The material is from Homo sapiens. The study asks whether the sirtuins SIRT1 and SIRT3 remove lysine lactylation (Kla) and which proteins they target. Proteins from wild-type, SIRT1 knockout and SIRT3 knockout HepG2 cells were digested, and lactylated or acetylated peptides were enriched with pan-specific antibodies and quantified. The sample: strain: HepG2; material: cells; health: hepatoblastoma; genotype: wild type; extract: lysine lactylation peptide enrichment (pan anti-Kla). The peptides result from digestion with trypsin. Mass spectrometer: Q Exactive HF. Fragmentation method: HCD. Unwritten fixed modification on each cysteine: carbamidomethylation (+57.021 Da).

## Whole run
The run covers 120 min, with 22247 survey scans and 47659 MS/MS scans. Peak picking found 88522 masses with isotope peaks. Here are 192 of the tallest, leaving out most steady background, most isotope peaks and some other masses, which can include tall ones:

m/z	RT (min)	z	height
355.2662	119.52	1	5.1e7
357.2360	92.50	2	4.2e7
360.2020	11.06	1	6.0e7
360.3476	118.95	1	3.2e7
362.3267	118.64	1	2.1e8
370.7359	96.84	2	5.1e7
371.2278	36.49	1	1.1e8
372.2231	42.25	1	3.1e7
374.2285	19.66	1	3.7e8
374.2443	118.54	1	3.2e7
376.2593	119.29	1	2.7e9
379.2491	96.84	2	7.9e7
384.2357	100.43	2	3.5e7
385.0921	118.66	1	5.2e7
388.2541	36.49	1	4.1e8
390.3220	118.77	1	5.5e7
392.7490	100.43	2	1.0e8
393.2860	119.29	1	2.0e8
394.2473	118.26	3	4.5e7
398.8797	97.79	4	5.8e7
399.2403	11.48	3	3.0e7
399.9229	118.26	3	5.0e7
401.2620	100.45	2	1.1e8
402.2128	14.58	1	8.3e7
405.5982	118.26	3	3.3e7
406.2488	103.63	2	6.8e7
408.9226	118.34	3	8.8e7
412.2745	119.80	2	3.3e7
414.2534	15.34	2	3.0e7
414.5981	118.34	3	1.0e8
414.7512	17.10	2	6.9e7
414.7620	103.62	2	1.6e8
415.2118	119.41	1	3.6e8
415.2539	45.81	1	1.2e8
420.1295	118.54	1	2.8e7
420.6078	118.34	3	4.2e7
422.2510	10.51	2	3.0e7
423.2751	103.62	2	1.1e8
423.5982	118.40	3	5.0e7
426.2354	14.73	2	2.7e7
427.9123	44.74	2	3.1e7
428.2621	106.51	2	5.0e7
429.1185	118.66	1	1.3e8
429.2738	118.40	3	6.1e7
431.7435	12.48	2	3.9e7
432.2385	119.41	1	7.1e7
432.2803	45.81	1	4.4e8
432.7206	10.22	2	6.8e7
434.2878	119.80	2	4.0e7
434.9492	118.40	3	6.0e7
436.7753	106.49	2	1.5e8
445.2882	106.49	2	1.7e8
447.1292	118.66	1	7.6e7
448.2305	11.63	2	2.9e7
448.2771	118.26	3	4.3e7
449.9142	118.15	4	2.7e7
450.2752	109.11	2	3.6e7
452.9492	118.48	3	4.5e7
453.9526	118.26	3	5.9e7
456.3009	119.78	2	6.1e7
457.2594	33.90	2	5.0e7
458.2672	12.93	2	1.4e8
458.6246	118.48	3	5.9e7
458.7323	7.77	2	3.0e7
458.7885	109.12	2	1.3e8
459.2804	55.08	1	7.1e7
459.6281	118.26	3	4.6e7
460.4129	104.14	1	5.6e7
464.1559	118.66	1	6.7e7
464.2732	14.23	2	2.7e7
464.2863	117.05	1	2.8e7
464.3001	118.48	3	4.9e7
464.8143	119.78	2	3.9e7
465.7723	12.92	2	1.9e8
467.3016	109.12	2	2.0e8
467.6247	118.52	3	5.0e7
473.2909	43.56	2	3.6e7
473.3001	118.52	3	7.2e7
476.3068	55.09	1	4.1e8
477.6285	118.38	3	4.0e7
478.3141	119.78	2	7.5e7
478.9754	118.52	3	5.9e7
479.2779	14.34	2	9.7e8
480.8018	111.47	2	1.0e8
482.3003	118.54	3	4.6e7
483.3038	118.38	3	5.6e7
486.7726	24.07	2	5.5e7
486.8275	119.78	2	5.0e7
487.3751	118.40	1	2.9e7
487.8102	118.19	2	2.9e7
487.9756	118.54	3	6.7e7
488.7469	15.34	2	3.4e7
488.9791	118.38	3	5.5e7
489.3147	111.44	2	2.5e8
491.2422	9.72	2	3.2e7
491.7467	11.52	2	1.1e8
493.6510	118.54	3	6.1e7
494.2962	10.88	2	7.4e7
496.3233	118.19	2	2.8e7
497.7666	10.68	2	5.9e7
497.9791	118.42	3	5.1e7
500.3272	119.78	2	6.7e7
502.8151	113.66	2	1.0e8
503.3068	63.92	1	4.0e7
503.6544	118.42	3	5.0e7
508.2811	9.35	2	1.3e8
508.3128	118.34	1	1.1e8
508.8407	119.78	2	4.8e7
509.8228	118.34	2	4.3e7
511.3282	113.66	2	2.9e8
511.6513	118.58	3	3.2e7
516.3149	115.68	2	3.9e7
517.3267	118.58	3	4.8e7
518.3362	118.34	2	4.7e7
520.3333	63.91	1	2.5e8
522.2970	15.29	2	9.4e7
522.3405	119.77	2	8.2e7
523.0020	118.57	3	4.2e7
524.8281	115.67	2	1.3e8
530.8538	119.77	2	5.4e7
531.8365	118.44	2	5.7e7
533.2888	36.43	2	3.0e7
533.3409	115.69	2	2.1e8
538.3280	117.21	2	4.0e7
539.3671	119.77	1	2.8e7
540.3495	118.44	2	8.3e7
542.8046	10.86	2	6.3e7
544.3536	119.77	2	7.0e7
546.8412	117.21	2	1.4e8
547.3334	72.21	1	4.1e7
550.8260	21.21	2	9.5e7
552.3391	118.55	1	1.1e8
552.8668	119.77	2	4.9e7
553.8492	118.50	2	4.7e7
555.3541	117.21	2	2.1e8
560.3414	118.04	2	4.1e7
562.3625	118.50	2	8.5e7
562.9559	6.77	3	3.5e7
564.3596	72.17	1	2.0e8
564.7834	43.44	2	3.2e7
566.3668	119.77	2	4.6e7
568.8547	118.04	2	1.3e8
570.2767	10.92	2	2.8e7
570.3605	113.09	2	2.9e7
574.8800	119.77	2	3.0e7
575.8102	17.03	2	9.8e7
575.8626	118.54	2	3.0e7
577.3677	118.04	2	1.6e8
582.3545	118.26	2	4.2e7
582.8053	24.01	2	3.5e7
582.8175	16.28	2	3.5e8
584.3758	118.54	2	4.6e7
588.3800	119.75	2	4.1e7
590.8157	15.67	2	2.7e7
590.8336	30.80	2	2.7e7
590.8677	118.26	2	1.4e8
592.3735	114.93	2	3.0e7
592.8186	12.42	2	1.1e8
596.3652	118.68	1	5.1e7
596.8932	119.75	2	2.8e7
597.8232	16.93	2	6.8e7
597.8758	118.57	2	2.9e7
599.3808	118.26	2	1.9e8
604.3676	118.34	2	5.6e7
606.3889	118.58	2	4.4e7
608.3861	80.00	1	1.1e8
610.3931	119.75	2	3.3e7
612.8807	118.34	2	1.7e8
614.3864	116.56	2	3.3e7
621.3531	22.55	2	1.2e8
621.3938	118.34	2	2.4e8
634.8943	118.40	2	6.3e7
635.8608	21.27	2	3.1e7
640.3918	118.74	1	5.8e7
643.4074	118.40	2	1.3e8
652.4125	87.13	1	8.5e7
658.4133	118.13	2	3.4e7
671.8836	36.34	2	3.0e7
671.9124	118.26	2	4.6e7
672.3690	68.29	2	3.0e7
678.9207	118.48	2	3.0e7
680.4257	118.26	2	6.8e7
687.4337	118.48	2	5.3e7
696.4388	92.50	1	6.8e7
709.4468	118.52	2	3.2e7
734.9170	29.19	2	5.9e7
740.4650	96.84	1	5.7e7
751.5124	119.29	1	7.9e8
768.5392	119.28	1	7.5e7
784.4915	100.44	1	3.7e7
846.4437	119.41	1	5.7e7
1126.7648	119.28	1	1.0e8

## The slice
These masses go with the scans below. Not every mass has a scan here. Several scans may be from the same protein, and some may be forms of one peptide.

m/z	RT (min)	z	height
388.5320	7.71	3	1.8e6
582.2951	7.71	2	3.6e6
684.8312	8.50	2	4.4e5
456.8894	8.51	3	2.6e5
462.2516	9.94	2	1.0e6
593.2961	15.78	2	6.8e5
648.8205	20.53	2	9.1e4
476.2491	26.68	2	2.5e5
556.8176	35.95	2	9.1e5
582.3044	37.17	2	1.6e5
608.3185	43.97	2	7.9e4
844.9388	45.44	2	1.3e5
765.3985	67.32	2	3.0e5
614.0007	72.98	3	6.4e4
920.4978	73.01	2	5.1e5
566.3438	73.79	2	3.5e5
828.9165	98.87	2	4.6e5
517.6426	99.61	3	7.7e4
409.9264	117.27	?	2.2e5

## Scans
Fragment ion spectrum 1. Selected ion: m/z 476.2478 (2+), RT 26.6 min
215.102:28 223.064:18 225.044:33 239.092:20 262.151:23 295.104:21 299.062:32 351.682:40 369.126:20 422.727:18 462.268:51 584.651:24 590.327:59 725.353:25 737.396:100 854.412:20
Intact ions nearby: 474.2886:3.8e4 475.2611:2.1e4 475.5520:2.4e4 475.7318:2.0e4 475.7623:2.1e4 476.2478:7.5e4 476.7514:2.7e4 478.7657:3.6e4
Candidate peptides: {"DVFQK(+72.02)SR": "90%"}
Source protein: TAF6-like RNA polymerase II p300/CBP-associated factor-associated factor 65 kDa subunit 6L (TAF6L, Q9Y6J9)
Fragment assignments: {"y2": 262.151, "y3": 462.268, "y4": 590.327, "y5": 737.396, "b2": 215.102}

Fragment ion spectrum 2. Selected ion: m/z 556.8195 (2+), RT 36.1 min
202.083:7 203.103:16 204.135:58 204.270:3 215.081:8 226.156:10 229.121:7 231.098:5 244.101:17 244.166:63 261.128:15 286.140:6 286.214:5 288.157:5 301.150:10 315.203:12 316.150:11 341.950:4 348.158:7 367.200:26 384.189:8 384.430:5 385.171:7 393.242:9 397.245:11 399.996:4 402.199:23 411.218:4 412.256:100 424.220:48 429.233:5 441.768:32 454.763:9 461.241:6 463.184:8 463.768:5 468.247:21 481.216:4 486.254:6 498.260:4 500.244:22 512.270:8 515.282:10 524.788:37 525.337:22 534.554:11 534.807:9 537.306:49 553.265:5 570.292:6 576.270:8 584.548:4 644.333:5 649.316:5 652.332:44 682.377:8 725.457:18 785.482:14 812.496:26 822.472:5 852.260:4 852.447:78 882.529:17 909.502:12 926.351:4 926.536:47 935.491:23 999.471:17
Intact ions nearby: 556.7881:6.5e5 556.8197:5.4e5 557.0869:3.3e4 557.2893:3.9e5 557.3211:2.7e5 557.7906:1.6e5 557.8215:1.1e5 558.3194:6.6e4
Candidate peptides: {"SVNSK(+72.02)IPAPK": "90%"}
Source protein: Kinesin-like protein KIF2C (KIF2C, Q99661)
Fragment assignments: {"y2": 244.166, "y3": 315.203, "y4": 412.256, "y5": 525.337, "y6": 725.457, "y7": 812.496, "y8": 926.536, "y8 2+": 463.768, "b3": 301.150, "y2-H2O": 226.156, "y8-NH3": 909.502, "y8-H2O 2+": 454.763, "b5-H2O": 570.292, "b5-NH3 2+": 286.140, "b8-NH3": 852.447, "NSK(+72.02)-H2O internal": 384.189, "NSK(+72.02) internal": 402.199, "NSK(+72.02)I internal": 515.282}

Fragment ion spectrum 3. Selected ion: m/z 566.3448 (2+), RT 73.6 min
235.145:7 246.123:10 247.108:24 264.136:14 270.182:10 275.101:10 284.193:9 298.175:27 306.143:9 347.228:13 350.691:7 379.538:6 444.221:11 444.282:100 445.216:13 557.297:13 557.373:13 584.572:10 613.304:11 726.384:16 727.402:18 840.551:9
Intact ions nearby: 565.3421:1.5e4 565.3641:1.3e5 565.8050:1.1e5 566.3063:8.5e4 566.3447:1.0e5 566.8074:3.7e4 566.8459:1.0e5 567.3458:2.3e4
Candidate peptides: {"QYGLILPK(+72.02)K": "70%", "another sequence or form": "30%"}
Source protein: Nuclear speckle splicing regulatory protein 1 (NSRP1, Q9H0G5), if the peptide is right
Fragment assignments: {"y2": 347.228, "y3": 444.282, "y4": 557.373, "y7": 840.551, "b2-NH3": 275.101, "b4-H2O": 444.221, "b4-NH3": 445.216, "a2": 264.136, "PK(+72.02)-CO internal": 270.182, "PK(+72.02) internal": 298.175}

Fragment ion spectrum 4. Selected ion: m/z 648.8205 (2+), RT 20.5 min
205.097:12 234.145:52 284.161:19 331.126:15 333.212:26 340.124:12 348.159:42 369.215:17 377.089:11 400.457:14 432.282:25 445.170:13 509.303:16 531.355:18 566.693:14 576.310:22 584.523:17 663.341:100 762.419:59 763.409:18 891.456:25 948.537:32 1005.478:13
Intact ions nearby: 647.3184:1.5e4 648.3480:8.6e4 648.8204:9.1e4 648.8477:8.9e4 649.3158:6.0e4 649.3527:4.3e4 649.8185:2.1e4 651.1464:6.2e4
Candidate peptides: {"GFSNEVSSK(+72.02)NR": "85%", "another sequence or form": "15%"}
Source protein: Nuclear speckle splicing regulatory protein 1 (NSRP1, Q9H0G5)
Fragment assignments: {"y4": 576.310, "y5": 663.341, "y6": 762.419, "y7": 891.456, "b2": 205.097, "SNE internal": 331.126}

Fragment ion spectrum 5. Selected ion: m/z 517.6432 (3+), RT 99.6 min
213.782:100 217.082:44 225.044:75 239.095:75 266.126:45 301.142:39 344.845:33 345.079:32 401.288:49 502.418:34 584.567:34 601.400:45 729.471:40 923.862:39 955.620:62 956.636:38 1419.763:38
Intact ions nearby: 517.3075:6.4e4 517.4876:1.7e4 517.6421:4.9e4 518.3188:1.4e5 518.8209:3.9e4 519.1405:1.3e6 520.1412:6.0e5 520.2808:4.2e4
Candidate peptides: {"SEAGHLLLQK(+72.02)LLR at M+1": "40%", "another sequence or form": "60%"}
Source protein: Histone-lysine N-methyltransferase 2D (KMT2D, O14686), if the peptide is right
Fragment assignments: {"y3": 401.288, "y4": 601.400, "y5": 729.471, "y7": 955.620, "b2": 217.082, "AGH internal": 266.126}

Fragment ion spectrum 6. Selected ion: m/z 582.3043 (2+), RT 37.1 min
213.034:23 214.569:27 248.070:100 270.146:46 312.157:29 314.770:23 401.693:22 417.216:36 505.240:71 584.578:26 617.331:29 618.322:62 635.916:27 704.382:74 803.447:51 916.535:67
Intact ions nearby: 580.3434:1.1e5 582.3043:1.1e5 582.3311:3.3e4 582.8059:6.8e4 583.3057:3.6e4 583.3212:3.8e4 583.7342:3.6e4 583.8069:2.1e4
Candidate peptides: {"SCLVK(+72.02)EVEK": "35%", "another sequence or form": "65%"}
Source protein: Kinesin-like protein KIF2C (KIF2C, Q99661), if the peptide is right
Fragment assignments: {"y5": 704.382, "y6": 803.447, "y7": 916.535, "b2": 248.070}

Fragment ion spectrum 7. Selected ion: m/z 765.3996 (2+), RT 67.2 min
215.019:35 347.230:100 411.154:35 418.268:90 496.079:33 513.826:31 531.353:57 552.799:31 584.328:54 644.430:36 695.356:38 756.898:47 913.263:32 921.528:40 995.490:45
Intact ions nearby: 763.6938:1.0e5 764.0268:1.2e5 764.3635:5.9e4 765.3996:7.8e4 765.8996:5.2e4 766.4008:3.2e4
Candidate peptides: {"QSETYNYLLAK(+72.02)K": "35%", "QSETYNYLLAKK(+72.02)": "5%", "another sequence or form": "60%"}
Same sequence; the site is what is uncertain.
Source protein: Phosphorylated adapter RNA export protein (PHAX, Q9H814), if the peptide is right
Fragment assignments (top candidate): {"y2": 347.230, "y3": 418.268, "y4": 531.353, "y5": 644.430, "y9-H2O 2+": 584.328}

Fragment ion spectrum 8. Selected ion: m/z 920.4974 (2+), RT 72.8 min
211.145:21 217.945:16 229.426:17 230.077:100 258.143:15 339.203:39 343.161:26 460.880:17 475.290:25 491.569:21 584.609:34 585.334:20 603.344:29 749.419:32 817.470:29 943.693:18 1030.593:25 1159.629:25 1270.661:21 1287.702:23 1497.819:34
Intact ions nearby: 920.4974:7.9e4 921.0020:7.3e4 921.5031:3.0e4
Candidate peptides: {"DNLPLQENVTIQK(+72.02)QK": "90%"}
Source protein: Kinesin-like protein KIF2C (KIF2C, Q99661)
Fragment assignments: {"y3": 475.290, "y4": 603.344, "y6": 817.470, "y8": 1030.593, "y9": 1159.629, "y10": 1287.702, "y12": 1497.819, "y12 2+": 749.419, "b2": 230.077, "b3": 343.161, "y2-NH3": 258.143, "y4-H2O": 585.334, "y10-NH3": 1270.661, "LP internal": 211.145, "PLQ internal": 339.203}

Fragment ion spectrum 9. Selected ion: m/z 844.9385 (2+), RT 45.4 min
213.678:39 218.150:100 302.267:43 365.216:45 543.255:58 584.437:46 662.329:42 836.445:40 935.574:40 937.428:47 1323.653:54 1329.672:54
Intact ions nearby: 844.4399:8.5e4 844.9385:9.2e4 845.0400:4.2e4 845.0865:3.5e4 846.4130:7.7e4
Candidate peptides: {"EQERPPEAVSK(+72.02)FAK at M+1": "40%", "another sequence or form": "60%"}
Source protein: Nuclear speckle splicing regulatory protein 1 (NSRP1, Q9H0G5), if the peptide is right
Fragment assignments: {"y2": 218.150, "y3": 365.216, "b4": 543.255, "b8": 937.428, "b11": 1323.653, "b11 2+": 662.329}

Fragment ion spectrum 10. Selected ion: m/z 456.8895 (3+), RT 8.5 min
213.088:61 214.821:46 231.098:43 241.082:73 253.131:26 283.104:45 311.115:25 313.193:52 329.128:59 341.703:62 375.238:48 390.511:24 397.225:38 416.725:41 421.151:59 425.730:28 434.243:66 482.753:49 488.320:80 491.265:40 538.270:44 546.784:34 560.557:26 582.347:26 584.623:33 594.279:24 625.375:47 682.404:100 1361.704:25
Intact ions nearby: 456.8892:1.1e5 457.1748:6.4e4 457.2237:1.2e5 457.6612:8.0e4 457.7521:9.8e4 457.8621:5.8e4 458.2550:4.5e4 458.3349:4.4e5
Candidate peptides: {"EEENGQGHLK(+72.02)R": "90%"}
Source protein: Phosphorylated adapter RNA export protein (PHAX, Q9H814)
Fragment assignments: {"y2": 375.238, "y3": 488.320, "y4": 625.375, "y4 2+": 313.193, "y5": 682.404, "y5 2+": 341.703, "y7 2+": 434.243, "y8 2+": 491.265, "y6-NH3 2+": 397.225, "y7-NH3 2+": 425.730, "y8-NH3 2+": 482.753, "y9-H2O 2+": 546.784, "b2-H2O": 241.082, "a2": 231.098}

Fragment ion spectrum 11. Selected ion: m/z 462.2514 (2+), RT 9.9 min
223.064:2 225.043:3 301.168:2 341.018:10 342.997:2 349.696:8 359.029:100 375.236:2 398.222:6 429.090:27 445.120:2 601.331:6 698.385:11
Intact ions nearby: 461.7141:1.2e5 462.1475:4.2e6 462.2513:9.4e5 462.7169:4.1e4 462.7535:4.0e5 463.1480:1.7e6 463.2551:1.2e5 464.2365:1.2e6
Candidate peptides: {"AGPPPEK(+72.02)R": "70%", "another sequence or form": "30%"}
Source protein: Heterogeneous nuclear ribonucleoprotein U-like protein 1 (HNRNPUL1, Q9BUJ2), if the peptide is right
Fragment assignments: {"y2": 375.236, "y4": 601.331, "y4 2+": 301.168, "y5": 698.385, "y5 2+": 349.696, "y6 2+": 398.222}

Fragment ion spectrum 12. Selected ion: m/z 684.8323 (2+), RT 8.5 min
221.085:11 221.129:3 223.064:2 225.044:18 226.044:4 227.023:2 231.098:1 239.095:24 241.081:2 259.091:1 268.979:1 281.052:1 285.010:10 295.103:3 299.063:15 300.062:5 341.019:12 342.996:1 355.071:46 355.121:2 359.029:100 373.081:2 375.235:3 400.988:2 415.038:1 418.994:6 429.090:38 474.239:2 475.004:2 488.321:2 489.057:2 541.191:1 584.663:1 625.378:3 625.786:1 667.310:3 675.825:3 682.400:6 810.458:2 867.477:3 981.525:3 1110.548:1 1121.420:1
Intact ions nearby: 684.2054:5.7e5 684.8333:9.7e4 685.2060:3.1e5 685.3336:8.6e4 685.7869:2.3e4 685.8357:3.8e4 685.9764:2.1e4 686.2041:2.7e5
Candidate peptides: {"EEENGQGHLK(+72.02)R": "35%", "another sequence or form": "65%"}
Source protein: Phosphorylated adapter RNA export protein (PHAX, Q9H814), if the peptide is right
Fragment assignments: {"y2": 375.235, "y3": 488.321, "y4": 625.378, "y5": 682.400, "y6": 810.458, "y7": 867.477, "y8": 981.525, "y9": 1110.548, "b2": 259.091, "b2-H2O": 241.081, "b5-H2O": 541.191, "a2": 231.098, "p-H2O 2+": 675.825}

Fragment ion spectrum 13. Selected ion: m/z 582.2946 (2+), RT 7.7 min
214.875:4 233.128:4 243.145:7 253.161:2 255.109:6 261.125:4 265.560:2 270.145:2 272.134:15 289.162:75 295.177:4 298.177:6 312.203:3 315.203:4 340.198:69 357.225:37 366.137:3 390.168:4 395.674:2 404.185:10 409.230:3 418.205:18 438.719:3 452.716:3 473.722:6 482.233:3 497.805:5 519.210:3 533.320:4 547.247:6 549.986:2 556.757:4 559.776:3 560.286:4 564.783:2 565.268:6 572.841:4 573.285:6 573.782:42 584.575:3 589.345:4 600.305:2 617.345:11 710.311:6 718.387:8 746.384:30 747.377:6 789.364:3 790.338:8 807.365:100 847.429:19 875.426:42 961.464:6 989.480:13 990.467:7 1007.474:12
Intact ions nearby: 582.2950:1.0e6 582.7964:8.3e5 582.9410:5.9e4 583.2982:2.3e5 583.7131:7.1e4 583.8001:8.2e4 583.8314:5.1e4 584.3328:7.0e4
Candidate peptides: {"K(+72.02)RPYEENR": "90%"}
Source protein: Heterogeneous nuclear ribonucleoprotein U-like protein 1 (HNRNPUL1, Q9BUJ2)
Fragment assignments: {"y2": 289.162, "y3": 418.205, "y4": 547.247, "y5": 710.311, "y6": 807.365, "y6 2+": 404.185, "y7 2+": 482.233, "b2": 357.225, "b4": 617.345, "b5": 746.384, "b6": 875.426, "y2-NH3": 272.134, "y6-NH3": 790.338, "y6-NH3 2+": 395.674, "y7-NH3 2+": 473.722, "b2-NH3": 340.198, "a4": 589.345, "a5": 718.387, "a6": 847.429, "p-H2O 2+": 573.285, "p-NH3 2+": 573.782, "PY-CO internal": 233.128, "PY internal": 261.125, "PYE internal": 390.168, "PYEE internal": 519.210}

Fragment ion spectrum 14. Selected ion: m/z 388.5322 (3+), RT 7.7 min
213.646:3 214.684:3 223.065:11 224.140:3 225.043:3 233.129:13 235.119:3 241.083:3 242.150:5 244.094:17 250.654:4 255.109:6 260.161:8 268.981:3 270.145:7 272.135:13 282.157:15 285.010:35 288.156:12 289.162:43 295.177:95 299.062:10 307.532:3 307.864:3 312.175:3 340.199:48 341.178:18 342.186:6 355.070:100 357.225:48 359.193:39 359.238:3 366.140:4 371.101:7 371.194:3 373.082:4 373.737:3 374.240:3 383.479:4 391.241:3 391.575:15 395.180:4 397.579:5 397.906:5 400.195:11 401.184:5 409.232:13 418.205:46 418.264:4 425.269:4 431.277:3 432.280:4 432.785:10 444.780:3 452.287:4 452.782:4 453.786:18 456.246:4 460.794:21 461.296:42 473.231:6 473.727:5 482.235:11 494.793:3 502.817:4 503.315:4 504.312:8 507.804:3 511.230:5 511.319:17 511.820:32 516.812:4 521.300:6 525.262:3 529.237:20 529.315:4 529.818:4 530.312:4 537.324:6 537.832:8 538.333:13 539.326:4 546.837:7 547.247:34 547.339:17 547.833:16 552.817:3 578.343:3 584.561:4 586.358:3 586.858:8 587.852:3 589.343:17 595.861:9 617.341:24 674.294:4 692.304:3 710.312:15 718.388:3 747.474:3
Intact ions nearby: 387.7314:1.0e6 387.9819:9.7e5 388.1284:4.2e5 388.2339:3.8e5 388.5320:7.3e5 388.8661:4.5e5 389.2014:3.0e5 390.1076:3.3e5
Same neutral mass as scan 13, in a different charge state and at about the same time. Shared peaks include scan 13's b2, b4, y2, y3, y4, y5 and y7 2+.
Candidate peptides: {"K(+72.02)RPYEENR": "75%", "another sequence or form": "25%"}
Source protein: Heterogeneous nuclear ribonucleoprotein U-like protein 1 (HNRNPUL1, Q9BUJ2), if the peptide is right
Fragment assignments: {"y2": 289.162, "y3": 418.205, "y4": 547.247, "y5": 710.312, "y7 2+": 482.235, "b2": 357.225, "b4": 617.341, "y2-NH3": 272.135, "y3-H2O": 400.195, "y4-H2O": 529.237, "y5-H2O": 692.304, "y6-H2O 2+": 395.180, "y7-H2O 2+": 473.231, "y7-NH3 2+": 473.727, "b2-NH3": 340.199, "a4": 589.343}

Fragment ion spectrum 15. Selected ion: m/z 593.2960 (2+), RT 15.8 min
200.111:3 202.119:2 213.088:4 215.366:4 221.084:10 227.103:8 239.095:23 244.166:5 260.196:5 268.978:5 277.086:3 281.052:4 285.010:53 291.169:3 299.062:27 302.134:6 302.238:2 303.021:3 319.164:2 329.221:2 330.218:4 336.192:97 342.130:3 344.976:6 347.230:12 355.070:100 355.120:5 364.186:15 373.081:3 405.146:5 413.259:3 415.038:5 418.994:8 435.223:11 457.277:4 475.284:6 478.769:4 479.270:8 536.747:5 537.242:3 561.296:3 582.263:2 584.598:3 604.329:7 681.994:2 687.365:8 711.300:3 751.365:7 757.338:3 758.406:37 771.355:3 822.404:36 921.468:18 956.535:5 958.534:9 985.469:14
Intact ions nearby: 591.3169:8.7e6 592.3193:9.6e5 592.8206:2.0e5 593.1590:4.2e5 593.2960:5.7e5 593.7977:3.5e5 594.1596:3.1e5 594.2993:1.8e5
Candidate peptides: {"K(+72.02)YAM(+15.99)EQSIK": "90%"}
Source protein: Poly(U)-binding-splicing factor PUF60 (PUF60, Q9UHX1)
Fragment assignments: {"y2": 260.196, "y3": 347.230, "y4": 475.284, "y5": 604.329, "y6": 751.365, "y7": 822.404, "y8": 985.469, "b2": 364.186, "b3": 435.223, "b4": 582.263, "b5": 711.300, "y3-H2O": 329.221, "y4-H2O": 457.277, "y6-CH4SO": 687.365, "y7-CH4SO": 758.406, "y8-CH4SO": 921.468, "a2": 336.192, "p-CH4SO 2+": 561.296, "M(+15.99)EQ internal": 405.146}

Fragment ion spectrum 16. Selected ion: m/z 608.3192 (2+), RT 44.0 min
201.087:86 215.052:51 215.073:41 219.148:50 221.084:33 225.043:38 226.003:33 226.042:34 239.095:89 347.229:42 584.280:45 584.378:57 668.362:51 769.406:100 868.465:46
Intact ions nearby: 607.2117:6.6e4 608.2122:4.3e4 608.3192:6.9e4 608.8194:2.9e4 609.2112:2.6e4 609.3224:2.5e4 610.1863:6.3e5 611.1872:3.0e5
Candidate peptides: {"EAFVTSAYK(+72.02)K": "80%", "EAFVTSAYKK(+72.02)": "10%"}
Same sequence; the site is what is uncertain.
Source protein: Nuclear speckle splicing regulatory protein 1 (NSRP1, Q9H0G5)
Fragment assignments (top candidate): {"y2": 347.229, "y5": 668.362, "y6": 769.406, "y7": 868.465, "b2": 201.087}

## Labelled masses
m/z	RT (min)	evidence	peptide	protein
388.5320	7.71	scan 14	K(+72.02)RPYEENR (uncertain)	HNRNPUL1, if the peptide is right
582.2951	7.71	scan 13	K(+72.02)RPYEENR	HNRNPUL1
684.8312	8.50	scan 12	EEENGQGHLK(+72.02)R (only a guess)	PHAX, if the peptide is right
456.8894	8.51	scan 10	EEENGQGHLK(+72.02)R	PHAX
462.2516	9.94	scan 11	AGPPPEK(+72.02)R (uncertain)	HNRNPUL1, if the peptide is right
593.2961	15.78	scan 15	K(+72.02)YAM(+15.99)EQSIK	PUF60
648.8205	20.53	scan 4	GFSNEVSSK(+72.02)NR	NSRP1
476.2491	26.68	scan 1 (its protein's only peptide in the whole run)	DVFQK(+72.02)SR	TAF6L (rests on one peptide)
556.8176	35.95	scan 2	SVNSK(+72.02)IPAPK	KIF2C
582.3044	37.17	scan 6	SCLVK(+72.02)EVEK (only a guess)	KIF2C, if the peptide is right
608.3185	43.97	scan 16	EAFVTSAYK(+72.02)K (site uncertain)	NSRP1
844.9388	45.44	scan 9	EQERPPEAVSK(+72.02)FAK at M+1 (only a guess)	NSRP1, if the peptide is right
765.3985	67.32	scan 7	QSETYNYLLAK(+72.02)K (only a guess)	PHAX, if the peptide is right
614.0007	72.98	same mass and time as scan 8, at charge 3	DNLPLQENVTIQK(+72.02)QK	KIF2C
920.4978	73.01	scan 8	DNLPLQENVTIQK(+72.02)QK	KIF2C
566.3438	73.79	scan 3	QYGLILPK(+72.02)K (uncertain)	NSRP1, if the peptide is right
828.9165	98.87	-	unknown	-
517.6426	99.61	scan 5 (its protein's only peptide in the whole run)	SEAGHLLLQK(+72.02)LLR at M+1 (only a guess)	KMT2D, if the peptide is right (rests on one peptide)
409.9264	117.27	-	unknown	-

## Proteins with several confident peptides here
- Scans 2 and 8: 2 peptides of Kinesin-like protein KIF2C (KIF2C, Q99661). These scans cover residues 78-92 and 95-104 of its 725 residues. Scan 6 may belong here too.
- Scans 4 and 16: 2 peptides of Nuclear speckle splicing regulatory protein 1 (NSRP1, Q9H0G5). These scans cover residues 141-150 and 216-226 of its 558 residues. Scans 3 and 9 may belong here too.